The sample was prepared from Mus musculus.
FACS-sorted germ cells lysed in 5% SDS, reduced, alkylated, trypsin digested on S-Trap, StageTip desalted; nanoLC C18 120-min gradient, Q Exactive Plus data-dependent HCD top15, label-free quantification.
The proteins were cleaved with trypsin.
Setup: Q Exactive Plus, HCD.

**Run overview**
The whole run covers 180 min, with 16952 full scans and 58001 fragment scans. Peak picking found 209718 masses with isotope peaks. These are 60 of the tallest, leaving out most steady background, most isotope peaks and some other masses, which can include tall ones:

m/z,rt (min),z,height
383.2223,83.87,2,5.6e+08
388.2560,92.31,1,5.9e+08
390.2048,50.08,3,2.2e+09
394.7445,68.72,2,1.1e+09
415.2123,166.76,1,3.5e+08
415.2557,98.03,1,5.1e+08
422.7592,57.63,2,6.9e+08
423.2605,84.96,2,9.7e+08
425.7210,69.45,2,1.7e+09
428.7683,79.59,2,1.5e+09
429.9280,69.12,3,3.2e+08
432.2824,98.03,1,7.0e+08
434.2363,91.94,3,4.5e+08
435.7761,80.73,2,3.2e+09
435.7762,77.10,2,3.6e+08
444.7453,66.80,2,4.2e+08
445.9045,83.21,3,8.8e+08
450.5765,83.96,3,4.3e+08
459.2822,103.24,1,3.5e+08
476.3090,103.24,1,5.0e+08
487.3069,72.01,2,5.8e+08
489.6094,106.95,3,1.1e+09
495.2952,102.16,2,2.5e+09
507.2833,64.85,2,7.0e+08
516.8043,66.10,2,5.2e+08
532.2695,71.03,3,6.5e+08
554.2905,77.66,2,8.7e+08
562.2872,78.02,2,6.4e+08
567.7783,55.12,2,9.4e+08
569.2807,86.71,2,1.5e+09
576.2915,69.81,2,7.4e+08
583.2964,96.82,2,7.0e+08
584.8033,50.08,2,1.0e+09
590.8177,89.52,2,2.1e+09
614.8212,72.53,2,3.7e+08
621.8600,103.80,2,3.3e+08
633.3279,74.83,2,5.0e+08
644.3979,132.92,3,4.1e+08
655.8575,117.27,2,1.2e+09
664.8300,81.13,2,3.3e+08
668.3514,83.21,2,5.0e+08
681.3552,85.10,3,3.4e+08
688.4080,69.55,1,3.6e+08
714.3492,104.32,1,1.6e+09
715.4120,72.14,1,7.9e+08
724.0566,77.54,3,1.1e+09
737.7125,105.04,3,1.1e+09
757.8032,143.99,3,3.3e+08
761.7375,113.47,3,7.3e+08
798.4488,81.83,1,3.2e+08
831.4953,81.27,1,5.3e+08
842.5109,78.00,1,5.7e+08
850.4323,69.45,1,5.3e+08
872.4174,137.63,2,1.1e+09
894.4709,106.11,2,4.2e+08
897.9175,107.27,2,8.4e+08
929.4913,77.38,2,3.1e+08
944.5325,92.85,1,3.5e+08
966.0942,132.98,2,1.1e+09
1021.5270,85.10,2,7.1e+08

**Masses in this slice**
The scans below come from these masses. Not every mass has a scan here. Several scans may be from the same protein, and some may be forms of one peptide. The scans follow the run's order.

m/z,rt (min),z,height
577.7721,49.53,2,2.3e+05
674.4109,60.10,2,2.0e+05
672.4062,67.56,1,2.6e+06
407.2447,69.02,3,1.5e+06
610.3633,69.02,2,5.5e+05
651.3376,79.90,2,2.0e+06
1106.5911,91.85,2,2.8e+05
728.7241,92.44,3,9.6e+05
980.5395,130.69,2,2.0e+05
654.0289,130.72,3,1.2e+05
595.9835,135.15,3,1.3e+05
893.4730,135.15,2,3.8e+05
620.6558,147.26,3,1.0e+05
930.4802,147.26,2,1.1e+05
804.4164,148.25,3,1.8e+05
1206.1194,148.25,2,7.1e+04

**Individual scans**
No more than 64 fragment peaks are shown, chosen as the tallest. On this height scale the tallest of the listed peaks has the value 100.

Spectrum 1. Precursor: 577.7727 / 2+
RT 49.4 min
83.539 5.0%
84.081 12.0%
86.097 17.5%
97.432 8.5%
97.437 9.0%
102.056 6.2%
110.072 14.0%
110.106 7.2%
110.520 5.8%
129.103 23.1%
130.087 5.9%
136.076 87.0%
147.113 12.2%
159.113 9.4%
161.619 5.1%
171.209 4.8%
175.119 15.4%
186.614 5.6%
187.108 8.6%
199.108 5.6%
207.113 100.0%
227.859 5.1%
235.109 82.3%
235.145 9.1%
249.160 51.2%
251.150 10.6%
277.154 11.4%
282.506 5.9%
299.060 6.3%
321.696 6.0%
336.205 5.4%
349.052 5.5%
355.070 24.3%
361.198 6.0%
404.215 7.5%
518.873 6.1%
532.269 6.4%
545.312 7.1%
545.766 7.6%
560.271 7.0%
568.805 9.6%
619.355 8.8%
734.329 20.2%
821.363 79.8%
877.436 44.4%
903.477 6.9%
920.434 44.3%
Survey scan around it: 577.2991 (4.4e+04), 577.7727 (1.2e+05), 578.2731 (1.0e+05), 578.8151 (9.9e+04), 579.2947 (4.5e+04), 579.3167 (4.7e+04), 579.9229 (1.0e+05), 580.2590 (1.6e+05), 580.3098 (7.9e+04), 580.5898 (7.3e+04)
Likeliest peptide: AYVSSDQQEK
ID confidence: very high
Source protein: Intraflagellar transport protein 81 homolog (Ift81, O35594)
Assignments:
83.539 5.0% <?>
84.081 12.0% <Imm-K-NH3>
86.097 17.5% <?>
97.432 8.5% <?>
97.437 9.0% <?>
102.056 6.2% <Imm-E>
110.072 14.0% <?>
110.106 7.2% <?>
110.520 5.8% <?>
129.103 23.1% <y1-H2O>
130.087 5.9% <y1-NH3>
136.076 87.0% <Imm-Y>
147.113 12.2% <y1>
159.113 9.4% <int VS-CO>
161.619 5.1% <?>
171.209 4.8% <?>
175.119 15.4% <?>
186.614 5.6% <?>
187.108 8.6% <int VS>
199.108 5.6% <?>
207.113 100.0% <a2>
227.859 5.1% <?>
235.109 82.3% <b2>
235.145 9.1% <?>
249.160 51.2% <?>
251.150 10.6% <?>
277.154 11.4% <?>
282.506 5.9% <?>
299.060 6.3% <?>
321.696 6.0% <?>
336.205 5.4% <?>
349.052 5.5% <?>
355.070 24.3% <?>
361.198 6.0% <?>
404.215 7.5% <y3>
518.873 6.1% <?>
532.269 6.4% <y4>
545.312 7.1% <?>
545.766 7.6% <?>
560.271 7.0% <?>
568.805 9.6% <?>
619.355 8.8% <?>
734.329 20.2% <y6>
821.363 79.8% <y7>
877.436 44.4% <?>
903.477 6.9% <?>
920.434 44.3% <y8>

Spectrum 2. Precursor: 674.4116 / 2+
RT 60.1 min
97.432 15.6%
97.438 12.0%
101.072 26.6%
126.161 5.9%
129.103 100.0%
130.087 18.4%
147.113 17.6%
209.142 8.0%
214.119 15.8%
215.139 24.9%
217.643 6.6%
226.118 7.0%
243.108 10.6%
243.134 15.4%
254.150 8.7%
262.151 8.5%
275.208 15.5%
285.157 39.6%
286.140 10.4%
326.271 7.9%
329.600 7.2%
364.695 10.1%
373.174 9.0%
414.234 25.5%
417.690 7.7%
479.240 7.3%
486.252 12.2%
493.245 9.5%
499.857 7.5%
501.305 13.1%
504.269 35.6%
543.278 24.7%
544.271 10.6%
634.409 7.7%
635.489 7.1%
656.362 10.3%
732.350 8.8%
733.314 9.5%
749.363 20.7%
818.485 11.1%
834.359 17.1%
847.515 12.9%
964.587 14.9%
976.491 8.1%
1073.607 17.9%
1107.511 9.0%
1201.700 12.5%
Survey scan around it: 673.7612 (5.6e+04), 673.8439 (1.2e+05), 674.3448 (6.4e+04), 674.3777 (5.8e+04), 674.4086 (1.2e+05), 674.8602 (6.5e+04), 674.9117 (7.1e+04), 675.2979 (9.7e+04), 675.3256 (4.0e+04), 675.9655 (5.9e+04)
Likeliest peptide: VNAVPRPIPEKK
ID confidence: very high
Source protein: Transmembrane 9 superfamily member 3 (Tm9sf3, Q9ET30)
Assignments:
97.432 15.6% <?>
97.438 12.0% <?>
101.072 26.6% <?>
126.161 5.9% <?>
129.103 100.0% <y1-H2O>
130.087 18.4% <y1-NH3>
147.113 17.6% <y1>
209.142 8.0% <?>
214.119 15.8% <b2>
215.139 24.9% <?>
217.643 6.6% <?>
226.118 7.0% <?>
243.108 10.6% <?>
243.134 15.4% <?>
254.150 8.7% <?>
262.151 8.5% <?>
275.208 15.5% <y2>
285.157 39.6% <b3>
286.140 10.4% <?>
326.271 7.9% <?>
329.600 7.2% <?>
364.695 10.1% <?>
373.174 9.0% <?>
414.234 25.5% <?>
417.690 7.7% <?>
479.240 7.3% <?>
486.252 12.2% <?>
493.245 9.5% <?>
499.857 7.5% <?>
501.305 13.1% <y4>
504.269 35.6% <?>
543.278 24.7% <?>
544.271 10.6% <?>
634.409 7.7% <?>
635.489 7.1% <?>
656.362 10.3% <?>
732.350 8.8% <?>
733.314 9.5% <?>
749.363 20.7% <?>
818.485 11.1% <?>
834.359 17.1% <?>
847.515 12.9% <b8>
964.587 14.9% <y8>
976.491 8.1% <?>
1073.607 17.9% <b10>
1107.511 9.0% <?>
1201.700 12.5% <b11>

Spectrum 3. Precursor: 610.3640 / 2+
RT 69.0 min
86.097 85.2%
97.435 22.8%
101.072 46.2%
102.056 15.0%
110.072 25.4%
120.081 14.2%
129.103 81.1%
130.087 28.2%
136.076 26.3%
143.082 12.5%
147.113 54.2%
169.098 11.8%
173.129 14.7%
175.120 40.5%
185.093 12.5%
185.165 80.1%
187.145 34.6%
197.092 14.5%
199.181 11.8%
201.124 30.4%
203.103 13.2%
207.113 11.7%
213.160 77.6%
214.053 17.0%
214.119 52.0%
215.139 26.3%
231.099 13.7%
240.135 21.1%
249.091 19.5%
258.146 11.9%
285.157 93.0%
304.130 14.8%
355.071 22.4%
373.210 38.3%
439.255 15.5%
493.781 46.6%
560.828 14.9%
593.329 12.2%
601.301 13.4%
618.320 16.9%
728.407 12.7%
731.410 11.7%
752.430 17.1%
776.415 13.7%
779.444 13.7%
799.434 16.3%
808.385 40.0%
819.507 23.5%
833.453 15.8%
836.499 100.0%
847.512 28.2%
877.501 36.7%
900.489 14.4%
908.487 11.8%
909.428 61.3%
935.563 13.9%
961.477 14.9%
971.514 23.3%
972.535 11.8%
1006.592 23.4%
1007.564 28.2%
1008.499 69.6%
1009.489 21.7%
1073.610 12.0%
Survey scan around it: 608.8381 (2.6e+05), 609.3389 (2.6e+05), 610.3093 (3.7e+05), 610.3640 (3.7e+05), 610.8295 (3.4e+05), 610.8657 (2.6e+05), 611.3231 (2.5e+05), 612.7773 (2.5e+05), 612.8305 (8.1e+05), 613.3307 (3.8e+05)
Compared with scan 2, the neutral mass is about 128.10 Da lighter. Shared peaks include scan 2's b2, b3, b8, b10 and y1. Shifted by that mass: that scan's y4 to 373.210 (y3 here), y8 to 836.499 (y7 here).
Likeliest peptide: VNAVPRPIPEK
ID confidence: very high
Source protein: Transmembrane 9 superfamily member 3 (Tm9sf3, Q9ET30)
Assignments:
86.097 85.2% <Imm-L/I>
97.435 22.8% <?>
101.072 46.2% <?>
102.056 15.0% <Imm-E>
110.072 25.4% <?>
120.081 14.2% <?>
129.103 81.1% <y1-H2O>
130.087 28.2% <y1-NH3>
136.076 26.3% <?>
143.082 12.5% <?>
147.113 54.2% <y1>
169.098 11.8% <?>
173.129 14.7% <?>
175.120 40.5% <?>
185.093 12.5% <?>
185.165 80.1% <?>
187.145 34.6% <?>
197.092 14.5% <b2-NH3>
199.181 11.8% <?>
201.124 30.4% <?>
203.103 13.2% <?>
207.113 11.7% <?>
213.160 77.6% <?>
214.053 17.0% <?>
214.119 52.0% <b2>
215.139 26.3% <?>
231.099 13.7% <?>
240.135 21.1% <?>
249.091 19.5% <?>
258.146 11.9% <y2-H2O>
285.157 93.0% <b3>
304.130 14.8% <?>
355.071 22.4% <?>
373.210 38.3% <y3>
439.255 15.5% <?>
493.781 46.6% <?>
560.828 14.9% <y10^2+>
593.329 12.2% <?>
601.301 13.4% <?>
618.320 16.9% <?>
728.407 12.7% <?>
731.410 11.7% <?>
752.430 17.1% <?>
776.415 13.7% <?>
779.444 13.7% <?>
799.434 16.3% <?>
808.385 40.0% <?>
819.507 23.5% <?>
833.453 15.8% <?>
836.499 100.0% <y7>
847.512 28.2% <b8>
877.501 36.7% <?>
900.489 14.4% <?>
908.487 11.8% <?>
909.428 61.3% <?>
935.563 13.9% <y8>
961.477 14.9% <?>
971.514 23.3% <?>
972.535 11.8% <?>
1006.592 23.4% <?>
1007.564 28.2% <?>
1008.499 69.6% <?>
1009.489 21.7% <?>
1073.610 12.0% <b10>

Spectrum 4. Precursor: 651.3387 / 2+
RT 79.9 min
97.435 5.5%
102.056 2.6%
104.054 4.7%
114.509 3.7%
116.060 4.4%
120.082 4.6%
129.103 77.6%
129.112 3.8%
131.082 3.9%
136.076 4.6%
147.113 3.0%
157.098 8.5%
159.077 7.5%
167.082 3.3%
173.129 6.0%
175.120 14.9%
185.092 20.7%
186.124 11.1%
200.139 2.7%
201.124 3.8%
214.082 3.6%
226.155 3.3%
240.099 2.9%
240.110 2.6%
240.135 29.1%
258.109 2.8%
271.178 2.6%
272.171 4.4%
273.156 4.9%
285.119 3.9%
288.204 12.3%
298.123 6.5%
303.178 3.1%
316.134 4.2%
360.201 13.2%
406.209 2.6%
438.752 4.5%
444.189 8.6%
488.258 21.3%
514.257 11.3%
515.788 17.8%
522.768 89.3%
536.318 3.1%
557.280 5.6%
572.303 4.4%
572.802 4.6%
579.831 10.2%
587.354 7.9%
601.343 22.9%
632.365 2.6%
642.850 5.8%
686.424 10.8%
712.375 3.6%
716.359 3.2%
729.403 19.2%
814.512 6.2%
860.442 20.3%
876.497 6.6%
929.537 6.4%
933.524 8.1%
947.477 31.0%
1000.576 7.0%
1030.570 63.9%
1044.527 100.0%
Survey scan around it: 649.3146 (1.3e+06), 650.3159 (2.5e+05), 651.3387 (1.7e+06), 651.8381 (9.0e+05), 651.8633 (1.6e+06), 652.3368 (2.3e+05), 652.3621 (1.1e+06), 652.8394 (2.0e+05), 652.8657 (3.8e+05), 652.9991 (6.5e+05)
Likeliest peptide: ASVPSMQIQGQR
ID confidence: very high
Source protein: Transcriptional repressor p66 alpha (Gatad2a, Q8CHY6)
Assignments:
97.435 5.5% <?>
102.056 2.6% <?>
104.054 4.7% <Imm-M>
114.509 3.7% <?>
116.060 4.4% <?>
120.082 4.6% <?>
129.103 77.6% <?>
129.112 3.8% <Imm-R>
131.082 3.9% <a2>
136.076 4.6% <?>
147.113 3.0% <?>
157.098 8.5% <int PS-CO>
159.077 7.5% <b2>
167.082 3.3% <int PS-H2O>
173.129 6.0% <?>
175.120 14.9% <y1>
185.092 20.7% <int PS>
186.124 11.1% <?>
200.139 2.7% <?>
201.124 3.8% <?>
214.082 3.6% <?>
226.155 3.3% <?>
240.099 2.9% <?>
240.110 2.6% <?>
240.135 29.1% <b3-H2O>
258.109 2.8% <?>
271.178 2.6% <?>
272.171 4.4% <?>
273.156 4.9% <?>
285.119 3.9% <?>
288.204 12.3% <?>
298.123 6.5% <int PSM-H2O>
303.178 3.1% <y2>
316.134 4.2% <int PSM>
360.201 13.2% <y3>
406.209 2.6% <?>
438.752 4.5% <?>
444.189 8.6% <int PSMQ>
488.258 21.3% <y4>
514.257 11.3% <y9-NH3^2+>
515.788 17.8% <?>
522.768 89.3% <y9^2+>
536.318 3.1% <?>
557.280 5.6% <int PSMQI>
572.303 4.4% <y10^2+>
572.802 4.6% <y10^2+ isotope>
579.831 10.2% <?>
587.354 7.9% <?>
601.343 22.9% <y5>
632.365 2.6% <?>
642.850 5.8% <?>
686.424 10.8% <?>
712.375 3.6% <y6-NH3>
716.359 3.2% <?>
729.403 19.2% <y6>
814.512 6.2% <?>
860.442 20.3% <y7>
876.497 6.6% <?>
929.537 6.4% <?>
933.524 8.1% <?>
947.477 31.0% <y8>
1000.576 7.0% <?>
1030.570 63.9% <?>
1044.527 100.0% <y9>
Probably mixed in: GSSAADKVVAEIR (2+, m/z 651.86): y2 288.204, y5 587.354, y6 686.424, b8 716.359, y7 814.512, y9 1000.576

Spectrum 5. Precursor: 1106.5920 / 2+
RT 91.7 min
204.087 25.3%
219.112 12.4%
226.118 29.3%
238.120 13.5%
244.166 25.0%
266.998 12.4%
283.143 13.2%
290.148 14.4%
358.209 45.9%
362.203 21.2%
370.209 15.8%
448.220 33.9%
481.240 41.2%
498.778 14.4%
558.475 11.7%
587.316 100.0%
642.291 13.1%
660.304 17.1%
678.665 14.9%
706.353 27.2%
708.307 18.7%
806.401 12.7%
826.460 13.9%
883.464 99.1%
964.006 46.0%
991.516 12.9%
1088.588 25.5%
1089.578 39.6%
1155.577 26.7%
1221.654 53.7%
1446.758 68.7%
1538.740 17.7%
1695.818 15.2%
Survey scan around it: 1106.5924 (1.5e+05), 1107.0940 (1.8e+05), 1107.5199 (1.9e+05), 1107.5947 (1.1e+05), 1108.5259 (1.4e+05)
Likeliest peptide: TALPTGPQPQPQLPAQPQSQK
ID confidence: high
Source protein: KH homology domain-containing protein 4 (Khdc4, Q3TCX3)
Assignments:
204.087 25.3% <?>
219.112 12.4% <?>
226.118 29.3% <int PQ>
238.120 13.5% <?>
244.166 25.0% <?>
266.998 12.4% <?>
283.143 13.2% <int GPQ>
290.148 14.4% <?>
358.209 45.9% <?>
362.203 21.2% <y3>
370.209 15.8% <?>
448.220 33.9% <?>
481.240 41.2% <int PTGPQ>
498.778 14.4% <?>
558.475 11.7% <?>
587.316 100.0% <y5>
642.291 13.1% <?>
660.304 17.1% <?>
678.665 14.9% <?>
706.353 27.2% <?>
708.307 18.7% <?>
806.401 12.7% <?>
826.460 13.9% <?>
883.464 99.1% <y8>
964.006 46.0% <y18^2+>
991.516 12.9% <b10>
1088.588 25.5% <b11>
1089.578 39.6% <?>
1155.577 26.7% <?>
1221.654 53.7% <y11>
1446.758 68.7% <y13>
1538.740 17.7% <?>
1695.818 15.2% <?>

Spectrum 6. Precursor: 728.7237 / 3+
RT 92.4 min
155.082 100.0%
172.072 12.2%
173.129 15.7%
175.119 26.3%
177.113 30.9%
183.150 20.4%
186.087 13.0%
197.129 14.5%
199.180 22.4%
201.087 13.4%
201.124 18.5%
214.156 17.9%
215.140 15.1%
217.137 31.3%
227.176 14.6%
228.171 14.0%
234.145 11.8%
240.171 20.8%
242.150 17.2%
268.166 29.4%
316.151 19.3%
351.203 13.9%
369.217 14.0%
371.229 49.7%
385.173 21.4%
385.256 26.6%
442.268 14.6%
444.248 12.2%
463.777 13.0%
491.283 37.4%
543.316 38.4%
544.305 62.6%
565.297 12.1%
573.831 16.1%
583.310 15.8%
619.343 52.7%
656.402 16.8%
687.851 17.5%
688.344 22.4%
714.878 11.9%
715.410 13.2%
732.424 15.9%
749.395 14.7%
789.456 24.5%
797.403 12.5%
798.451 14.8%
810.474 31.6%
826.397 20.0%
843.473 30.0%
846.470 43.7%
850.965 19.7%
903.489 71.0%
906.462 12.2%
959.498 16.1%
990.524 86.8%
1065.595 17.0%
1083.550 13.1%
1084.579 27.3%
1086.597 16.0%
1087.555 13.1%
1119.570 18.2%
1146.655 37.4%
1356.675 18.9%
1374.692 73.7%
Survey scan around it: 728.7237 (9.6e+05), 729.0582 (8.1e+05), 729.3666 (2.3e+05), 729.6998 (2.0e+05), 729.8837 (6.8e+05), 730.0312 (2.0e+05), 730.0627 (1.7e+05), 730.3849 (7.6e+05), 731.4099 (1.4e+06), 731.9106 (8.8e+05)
Likeliest peptide: GPLTDVKVPSAESGGGLQSSAVK
ID confidence: very high
Source protein: MICOS complex subunit Mic25 (Chchd6, Q91VN4)
Assignments:
155.082 100.0% <b2>
172.072 12.2% <int GGG>
173.129 15.7% <?>
175.119 26.3% <?>
177.113 30.9% <?>
183.150 20.4% <?>
186.087 13.0% <?>
197.129 14.5% <int VP>
199.180 22.4% <?>
201.087 13.4% <int AE>
201.124 18.5% <?>
214.156 17.9% <int LQ-CO>
215.140 15.1% <int LT>
217.137 31.3% <?>
227.176 14.6% <?>
228.171 14.0% <y2-H2O>
234.145 11.8% <?>
240.171 20.8% <a3>
242.150 17.2% <int LQ>
268.166 29.4% <b3>
316.151 19.3% <int TDV>
351.203 13.9% <b4-H2O>
369.217 14.0% <b4>
371.229 49.7% <?>
385.173 21.4% <int PSAE>
385.256 26.6% <?>
442.268 14.6% <int DVKV>
444.248 12.2% <int TDVK>
463.777 13.0% <?>
491.283 37.4% <y5>
543.316 38.4% <?>
544.305 62.6% <?>
565.297 12.1% <b6-H2O>
573.831 16.1% <?>
583.310 15.8% <b6>
619.343 52.7% <y6>
656.402 16.8% <?>
687.851 17.5% <y15^2+>
688.344 22.4% <?>
714.878 11.9% <?>
715.410 13.2% <?>
732.424 15.9% <y7>
749.395 14.7% <?>
789.456 24.5% <y8>
797.403 12.5% <?>
798.451 14.8% <?>
810.474 31.6% <b8>
826.397 20.0% <?>
843.473 30.0% <?>
846.470 43.7% <y9>
850.965 19.7% <y18^2+>
903.489 71.0% <y10>
906.462 12.2% <?>
959.498 16.1% <?>
990.524 86.8% <y11>
1065.595 17.0% <b11>
1083.550 13.1% <?>
1084.579 27.3% <?>
1086.597 16.0% <?>
1087.555 13.1% <?>
1119.570 18.2% <y12>
1146.655 37.4% <?>
1356.675 18.9% <y15-H2O>
1374.692 73.7% <y15>

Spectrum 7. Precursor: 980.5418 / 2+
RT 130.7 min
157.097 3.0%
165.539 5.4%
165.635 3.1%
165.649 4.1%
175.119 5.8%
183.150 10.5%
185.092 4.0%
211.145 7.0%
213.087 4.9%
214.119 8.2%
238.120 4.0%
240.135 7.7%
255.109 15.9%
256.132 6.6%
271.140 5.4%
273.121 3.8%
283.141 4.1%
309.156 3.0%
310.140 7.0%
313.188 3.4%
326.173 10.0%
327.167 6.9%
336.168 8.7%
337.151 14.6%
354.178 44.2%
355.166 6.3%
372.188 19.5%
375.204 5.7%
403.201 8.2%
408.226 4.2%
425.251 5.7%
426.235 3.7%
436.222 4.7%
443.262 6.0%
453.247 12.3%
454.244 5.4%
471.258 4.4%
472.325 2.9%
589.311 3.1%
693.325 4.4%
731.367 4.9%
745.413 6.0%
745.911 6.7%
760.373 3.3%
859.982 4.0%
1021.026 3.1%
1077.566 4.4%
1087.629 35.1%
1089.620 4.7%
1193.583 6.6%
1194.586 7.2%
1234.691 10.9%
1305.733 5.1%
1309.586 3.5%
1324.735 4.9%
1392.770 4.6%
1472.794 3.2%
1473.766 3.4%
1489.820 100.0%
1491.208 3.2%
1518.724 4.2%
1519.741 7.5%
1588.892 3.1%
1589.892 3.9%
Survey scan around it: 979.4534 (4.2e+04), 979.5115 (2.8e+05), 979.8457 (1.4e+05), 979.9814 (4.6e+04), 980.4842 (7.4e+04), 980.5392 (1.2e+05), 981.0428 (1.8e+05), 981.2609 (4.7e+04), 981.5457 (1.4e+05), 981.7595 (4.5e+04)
Likeliest peptide: VNGTVPSAFPNLYQLALR
ID confidence: very high
Source protein: MAGE family member B1 (Mageb1, Q60761)
Assignments:
157.097 3.0% <int PS-CO>
165.539 5.4% <?>
165.635 3.1% <?>
165.649 4.1% <?>
175.119 5.8% <y1>
183.150 10.5% <?>
185.092 4.0% <int PS>
211.145 7.0% <?>
213.087 4.9% <?>
214.119 8.2% <b2>
238.120 4.0% <int PSA-H2O>
240.135 7.7% <?>
255.109 15.9% <int NGT-H2O>
256.132 6.6% <int PSA>
271.140 5.4% <b3>
273.121 3.8% <int NGT>
283.141 4.1% <?>
309.156 3.0% <?>
310.140 7.0% <?>
313.188 3.4% <int QLA>
326.173 10.0% <?>
327.167 6.9% <?>
336.168 8.7% <?>
337.151 14.6% <?>
354.178 44.2% <b4-H2O>
355.166 6.3% <b4-NH3>
372.188 19.5% <b4>
375.204 5.7% <?>
403.201 8.2% <int PSAF>
408.226 4.2% <?>
425.251 5.7% <?>
426.235 3.7% <?>
436.222 4.7% <?>
443.262 6.0% <a5>
453.247 12.3% <b5-H2O>
454.244 5.4% <?>
471.258 4.4% <b5>
472.325 2.9% <y4>
589.311 3.1% <?>
693.325 4.4% <?>
731.367 4.9% <?>
745.413 6.0% <y13^2+>
745.911 6.7% <y13^2+ isotope>
760.373 3.3% <?>
859.982 4.0% <?>
1021.026 3.1% <?>
1077.566 4.4% <?>
1087.629 35.1% <y9>
1089.620 4.7% <?>
1193.583 6.6% <?>
1194.586 7.2% <?>
1234.691 10.9% <y10>
1305.733 5.1% <y11>
1309.586 3.5% <?>
1324.735 4.9% <?>
1392.770 4.6% <y12>
1472.794 3.2% <y13-NH3>
1473.766 3.4% <?>
1489.820 100.0% <y13>
1491.208 3.2% <?>
1518.724 4.2% <?>
1519.741 7.5% <?>
1588.892 3.1% <y14>
1589.892 3.9% <y14 isotope>

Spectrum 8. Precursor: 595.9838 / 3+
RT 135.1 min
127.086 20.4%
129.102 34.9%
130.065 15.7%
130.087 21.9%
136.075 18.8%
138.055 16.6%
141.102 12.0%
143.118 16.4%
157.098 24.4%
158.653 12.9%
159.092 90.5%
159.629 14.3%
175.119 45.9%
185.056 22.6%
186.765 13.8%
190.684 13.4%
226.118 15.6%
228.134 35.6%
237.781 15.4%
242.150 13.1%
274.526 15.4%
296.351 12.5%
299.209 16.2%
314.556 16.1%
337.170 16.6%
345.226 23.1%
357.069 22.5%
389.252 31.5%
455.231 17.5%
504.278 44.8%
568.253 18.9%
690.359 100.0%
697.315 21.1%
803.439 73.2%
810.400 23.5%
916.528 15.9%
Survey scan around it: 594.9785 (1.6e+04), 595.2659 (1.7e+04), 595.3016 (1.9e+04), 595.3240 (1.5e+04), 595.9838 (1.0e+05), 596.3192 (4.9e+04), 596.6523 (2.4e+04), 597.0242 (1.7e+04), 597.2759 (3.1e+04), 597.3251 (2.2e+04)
Likeliest peptide: VGAVAGNDWIIWDITR
ID confidence: very high
Source protein: Nucleoporin Nup37 (Nup37, Q9CWU9)
Assignments:
127.086 20.4% <?>
129.102 34.9% <a2>
130.065 15.7% <?>
130.087 21.9% <?>
136.075 18.8% <?>
138.055 16.6% <?>
141.102 12.0% <?>
143.118 16.4% <?>
157.098 24.4% <b2>
158.653 12.9% <?>
159.092 90.5% <Imm-W>
159.629 14.3% <?>
175.119 45.9% <y1>
185.056 22.6% <?>
186.765 13.8% <?>
190.684 13.4% <?>
226.118 15.6% <?>
228.134 35.6% <b3>
237.781 15.4% <?>
242.150 13.1% <int AVA>
274.526 15.4% <?>
296.351 12.5% <?>
299.209 16.2% <?>
314.556 16.1% <?>
337.170 16.6% <y5-NH3^2+>
345.226 23.1% <?>
357.069 22.5% <?>
389.252 31.5% <y3>
455.231 17.5% <?>
504.278 44.8% <y4>
568.253 18.9% <?>
690.359 100.0% <y5>
697.315 21.1% <?>
803.439 73.2% <y6>
810.400 23.5% <?>
916.528 15.9% <y7>

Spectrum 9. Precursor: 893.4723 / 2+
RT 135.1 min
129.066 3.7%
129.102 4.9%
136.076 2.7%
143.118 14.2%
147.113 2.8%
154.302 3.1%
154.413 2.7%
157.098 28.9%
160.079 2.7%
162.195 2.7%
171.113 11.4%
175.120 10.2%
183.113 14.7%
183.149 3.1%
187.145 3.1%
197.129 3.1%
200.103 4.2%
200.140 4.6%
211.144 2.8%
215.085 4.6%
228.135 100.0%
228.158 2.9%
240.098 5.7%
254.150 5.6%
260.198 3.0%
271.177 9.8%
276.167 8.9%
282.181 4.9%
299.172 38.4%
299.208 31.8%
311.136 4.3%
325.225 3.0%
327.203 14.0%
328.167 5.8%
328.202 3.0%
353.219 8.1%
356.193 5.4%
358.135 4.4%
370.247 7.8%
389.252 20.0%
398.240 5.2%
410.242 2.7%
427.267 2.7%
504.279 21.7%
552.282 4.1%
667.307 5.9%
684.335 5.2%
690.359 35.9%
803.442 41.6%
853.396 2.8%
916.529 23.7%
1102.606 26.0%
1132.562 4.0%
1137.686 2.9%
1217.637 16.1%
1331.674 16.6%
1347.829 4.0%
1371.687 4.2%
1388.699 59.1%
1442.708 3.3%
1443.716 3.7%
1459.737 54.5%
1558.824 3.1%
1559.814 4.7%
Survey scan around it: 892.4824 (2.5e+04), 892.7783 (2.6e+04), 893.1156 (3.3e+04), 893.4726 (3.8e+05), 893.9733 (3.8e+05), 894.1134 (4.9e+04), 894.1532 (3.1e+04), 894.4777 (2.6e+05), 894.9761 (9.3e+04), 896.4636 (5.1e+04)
The same neutral mass as scan 8, at another charge and at about the same time. The peaks in common include scan 8's b2, b3, y1, y3, y4, y5, y6 and y7.
Likeliest peptide: VGAVAGNDWIIWDITR
ID confidence: very high
Source protein: Nucleoporin Nup37 (Nup37, Q9CWU9)
Assignments:
129.066 3.7% <int GA>
129.102 4.9% <a2>
136.076 2.7% <?>
143.118 14.2% <int AV-CO>
147.113 2.8% <?>
154.302 3.1% <?>
154.413 2.7% <?>
157.098 28.9% <b2>
160.079 2.7% <?>
162.195 2.7% <?>
171.113 11.4% <int AV>
175.120 10.2% <y1>
183.113 14.7% <?>
183.149 3.1% <?>
187.145 3.1% <?>
197.129 3.1% <?>
200.103 4.2% <?>
200.140 4.6% <a3>
211.144 2.8% <?>
215.085 4.6% <?>
228.135 100.0% <b3>
228.158 2.9% <?>
240.098 5.7% <?>
254.150 5.6% <?>
260.198 3.0% <?>
271.177 9.8% <?>
276.167 8.9% <y2>
282.181 4.9% <?>
299.172 38.4% <int GAVA>
299.208 31.8% <a4>
311.136 4.3% <?>
325.225 3.0% <?>
327.203 14.0% <b4>
328.167 5.8% <?>
328.202 3.0% <?>
353.219 8.1% <?>
356.193 5.4% <?>
358.135 4.4% <int AGND>
370.247 7.8% <a5>
389.252 20.0% <y3>
398.240 5.2% <b5>
410.242 2.7% <?>
427.267 2.7% <?>
504.279 21.7% <y4>
552.282 4.1% <b7-NH3>
667.307 5.9% <b8-NH3>
684.335 5.2% <b8>
690.359 35.9% <y5>
803.442 41.6% <y6>
853.396 2.8% <?>
916.529 23.7% <y7>
1102.606 26.0% <y8>
1132.562 4.0% <?>
1137.686 2.9% <?>
1217.637 16.1% <y9>
1331.674 16.6% <y10>
1347.829 4.0% <?>
1371.687 4.2% <?>
1388.699 59.1% <y11>
1442.708 3.3% <y12-NH3>
1443.716 3.7% <y12-NH3 isotope>
1459.737 54.5% <y12>
1558.824 3.1% <?>
1559.814 4.7% <?>

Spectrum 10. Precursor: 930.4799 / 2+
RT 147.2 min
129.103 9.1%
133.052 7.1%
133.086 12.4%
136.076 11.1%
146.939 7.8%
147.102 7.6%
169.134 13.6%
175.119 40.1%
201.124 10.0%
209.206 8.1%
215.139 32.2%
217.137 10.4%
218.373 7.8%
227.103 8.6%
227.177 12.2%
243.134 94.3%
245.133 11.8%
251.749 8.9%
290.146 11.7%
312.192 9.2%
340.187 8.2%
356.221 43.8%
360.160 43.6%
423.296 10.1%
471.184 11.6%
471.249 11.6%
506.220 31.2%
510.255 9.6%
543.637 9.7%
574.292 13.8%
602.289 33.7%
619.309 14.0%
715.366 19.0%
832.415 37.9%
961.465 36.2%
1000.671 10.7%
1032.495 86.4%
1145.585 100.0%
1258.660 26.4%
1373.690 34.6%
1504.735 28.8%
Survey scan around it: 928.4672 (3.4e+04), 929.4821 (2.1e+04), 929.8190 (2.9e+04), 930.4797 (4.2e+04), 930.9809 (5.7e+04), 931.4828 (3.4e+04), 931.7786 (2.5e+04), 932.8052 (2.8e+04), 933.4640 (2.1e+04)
Likeliest peptide: LELMDIIAENVLSEDR
ID confidence: very high
Source protein: Vacuolar protein sorting-associated protein 33A (Vps33a, Q9D2N9)
Assignments:
129.103 9.1% <?>
133.052 7.1% <?>
133.086 12.4% <?>
136.076 11.1% <?>
146.939 7.8% <?>
147.102 7.6% <?>
169.134 13.6% <?>
175.119 40.1% <y1>
201.124 10.0% <int LS>
209.206 8.1% <?>
215.139 32.2% <a2>
217.137 10.4% <int LM-CO>
218.373 7.8% <?>
227.103 8.6% <?>
227.177 12.2% <int II>
243.134 94.3% <b2>
245.133 11.8% <int LM>
251.749 8.9% <?>
290.146 11.7% <y2>
312.192 9.2% <?>
340.187 8.2% <?>
356.221 43.8% <b3>
360.160 43.6% <int LMD>
423.296 10.1% <?>
471.184 11.6% <?>
471.249 11.6% <?>
506.220 31.2% <y4>
510.255 9.6% <?>
543.637 9.7% <?>
574.292 13.8% <a5>
602.289 33.7% <b5>
619.309 14.0% <y5>
715.366 19.0% <b6>
832.415 37.9% <y7>
961.465 36.2% <y8>
1000.671 10.7% <?>
1032.495 86.4% <y9>
1145.585 100.0% <y10>
1258.660 26.4% <y11>
1373.690 34.6% <y12>
1504.735 28.8% <y13>

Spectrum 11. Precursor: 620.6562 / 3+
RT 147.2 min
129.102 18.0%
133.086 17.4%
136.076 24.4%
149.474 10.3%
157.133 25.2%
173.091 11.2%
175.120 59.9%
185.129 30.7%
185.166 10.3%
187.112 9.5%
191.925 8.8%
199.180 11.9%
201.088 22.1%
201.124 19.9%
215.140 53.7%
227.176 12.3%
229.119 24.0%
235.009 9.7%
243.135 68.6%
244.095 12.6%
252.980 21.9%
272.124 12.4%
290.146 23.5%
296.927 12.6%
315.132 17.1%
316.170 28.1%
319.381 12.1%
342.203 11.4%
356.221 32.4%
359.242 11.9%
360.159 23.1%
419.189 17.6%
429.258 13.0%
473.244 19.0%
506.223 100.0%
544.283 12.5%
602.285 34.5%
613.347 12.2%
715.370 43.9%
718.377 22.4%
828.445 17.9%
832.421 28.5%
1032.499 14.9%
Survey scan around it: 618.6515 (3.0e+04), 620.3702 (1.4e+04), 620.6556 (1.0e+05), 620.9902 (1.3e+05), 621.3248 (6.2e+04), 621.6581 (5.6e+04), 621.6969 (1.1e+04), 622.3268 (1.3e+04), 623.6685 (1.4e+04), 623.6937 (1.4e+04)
Same neutral mass as scan 10, at another charge and at about the same time. Shared peaks include scan 10's b3, b5, b6, y1, y2, y4, y7 and y9.
Likeliest peptide: LELMDIIAENVLSEDR
ID confidence: very high
Source protein: Vacuolar protein sorting-associated protein 33A (Vps33a, Q9D2N9)
Assignments:
129.102 18.0% <?>
133.086 17.4% <?>
136.076 24.4% <?>
149.474 10.3% <?>
157.133 25.2% <int IA-CO>
173.091 11.2% <int AE-CO>
175.120 59.9% <y1>
185.129 30.7% <int IA>
185.166 10.3% <?>
187.112 9.5% <?>
191.925 8.8% <?>
199.180 11.9% <int II-CO>
201.088 22.1% <int AE>
201.124 19.9% <int LS>
215.140 53.7% <a2>
227.176 12.3% <int II>
229.119 24.0% <int DI>
235.009 9.7% <?>
243.135 68.6% <b2>
244.095 12.6% <int EN>
252.980 21.9% <?>
272.124 12.4% <?>
290.146 23.5% <y2>
296.927 12.6% <?>
315.132 17.1% <int AEN>
316.170 28.1% <?>
319.381 12.1% <?>
342.203 11.4% <int DII>
356.221 32.4% <b3>
359.242 11.9% <?>
360.159 23.1% <int LMD>
419.189 17.6% <y3>
429.258 13.0% <?>
473.244 19.0% <int LMDI>
506.223 100.0% <y4>
544.283 12.5% <?>
602.285 34.5% <b5>
613.347 12.2% <?>
715.370 43.9% <b6>
718.377 22.4% <y6>
828.445 17.9% <b7>
832.421 28.5% <y7>
1032.499 14.9% <y9>

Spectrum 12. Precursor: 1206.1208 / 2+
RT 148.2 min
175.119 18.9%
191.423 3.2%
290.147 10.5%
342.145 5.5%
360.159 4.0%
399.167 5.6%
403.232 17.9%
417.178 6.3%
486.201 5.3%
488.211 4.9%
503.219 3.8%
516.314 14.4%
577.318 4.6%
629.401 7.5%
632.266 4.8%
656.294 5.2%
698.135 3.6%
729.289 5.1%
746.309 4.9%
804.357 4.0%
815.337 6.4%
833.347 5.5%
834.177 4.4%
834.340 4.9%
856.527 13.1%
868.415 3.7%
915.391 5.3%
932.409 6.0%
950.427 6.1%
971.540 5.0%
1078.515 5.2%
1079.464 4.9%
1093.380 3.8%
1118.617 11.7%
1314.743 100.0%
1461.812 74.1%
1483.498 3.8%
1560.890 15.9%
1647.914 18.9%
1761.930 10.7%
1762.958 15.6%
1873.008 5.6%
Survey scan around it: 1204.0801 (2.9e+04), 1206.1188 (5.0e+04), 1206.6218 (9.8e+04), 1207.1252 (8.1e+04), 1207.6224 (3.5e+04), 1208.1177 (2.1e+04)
Likeliest peptide: EFTGSQNSVFPVFDNLLLLDR
ID confidence: very high
Source protein: Vacuolar protein sorting-associated protein 33A (Vps33a, Q9D2N9)
Assignments:
175.119 18.9% <y1>
191.423 3.2% <?>
290.147 10.5% <y2>
342.145 5.5% <?>
360.159 4.0% <b3-H2O>
399.167 5.6% <?>
403.232 17.9% <y3>
417.178 6.3% <b4-H2O>
486.201 5.3% <?>
488.211 4.9% <?>
503.219 3.8% <?>
516.314 14.4% <y4>
577.318 4.6% <?>
629.401 7.5% <y5>
632.266 4.8% <b6-H2O>
656.294 5.2% <?>
698.135 3.6% <?>
729.289 5.1% <?>
746.309 4.9% <b7-H2O>
804.357 4.0% <?>
815.337 6.4% <?>
833.347 5.5% <b8-H2O>
834.177 4.4% <?>
834.340 4.9% <b8-NH3>
856.527 13.1% <y7>
868.415 3.7% <?>
915.391 5.3% <?>
932.409 6.0% <b9-H2O>
950.427 6.1% <b9>
971.540 5.0% <y8>
1078.515 5.2% <?>
1079.464 4.9% <b10-H2O>
1093.380 3.8% <?>
1118.617 11.7% <y9>
1314.743 100.0% <y11>
1461.812 74.1% <y12>
1483.498 3.8% <?>
1560.890 15.9% <y13>
1647.914 18.9% <y14>
1761.930 10.7% <y15>
1762.958 15.6% <?>
1873.008 5.6% <y16-NH3>

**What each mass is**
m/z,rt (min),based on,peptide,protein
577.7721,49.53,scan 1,AYVSSDQQEK,Ift81
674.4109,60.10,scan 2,VNAVPRPIPEKK,Tm9sf3
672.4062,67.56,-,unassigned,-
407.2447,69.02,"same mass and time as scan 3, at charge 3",VNAVPRPIPEK,Tm9sf3
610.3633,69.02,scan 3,VNAVPRPIPEK,Tm9sf3
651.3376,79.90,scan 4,ASVPSMQIQGQR,Gatad2a
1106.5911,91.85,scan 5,TALPTGPQPQPQLPAQPQSQK,Khdc4
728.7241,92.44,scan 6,GPLTDVKVPSAESGGGLQSSAVK,Chchd6
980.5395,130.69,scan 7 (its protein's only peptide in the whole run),VNGTVPSAFPNLYQLALR,Mageb1 (rests on one peptide)
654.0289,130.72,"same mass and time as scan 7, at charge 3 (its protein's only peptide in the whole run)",VNGTVPSAFPNLYQLALR,Mageb1 (rests on one peptide)
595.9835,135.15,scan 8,VGAVAGNDWIIWDITR,Nup37
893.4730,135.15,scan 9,VGAVAGNDWIIWDITR,Nup37
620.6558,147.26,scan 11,LELMDIIAENVLSEDR,Vps33a
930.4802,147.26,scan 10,LELMDIIAENVLSEDR,Vps33a
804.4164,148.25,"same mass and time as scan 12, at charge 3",EFTGSQNSVFPVFDNLLLLDR,Vps33a
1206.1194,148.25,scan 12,EFTGSQNSVFPVFDNLLLLDR,Vps33a

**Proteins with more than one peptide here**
- Scans 2 and 3: 2 peptides of Transmembrane 9 superfamily member 3 (Tm9sf3, Q9ET30). These scans cover residues 428-439 of its 587 residues.
- Scans 10, 11 and 12: 2 peptides of Vacuolar protein sorting-associated protein 33A (Vps33a, Q9D2N9). These scans cover residues 87-102 and 212-232 of its 598 residues.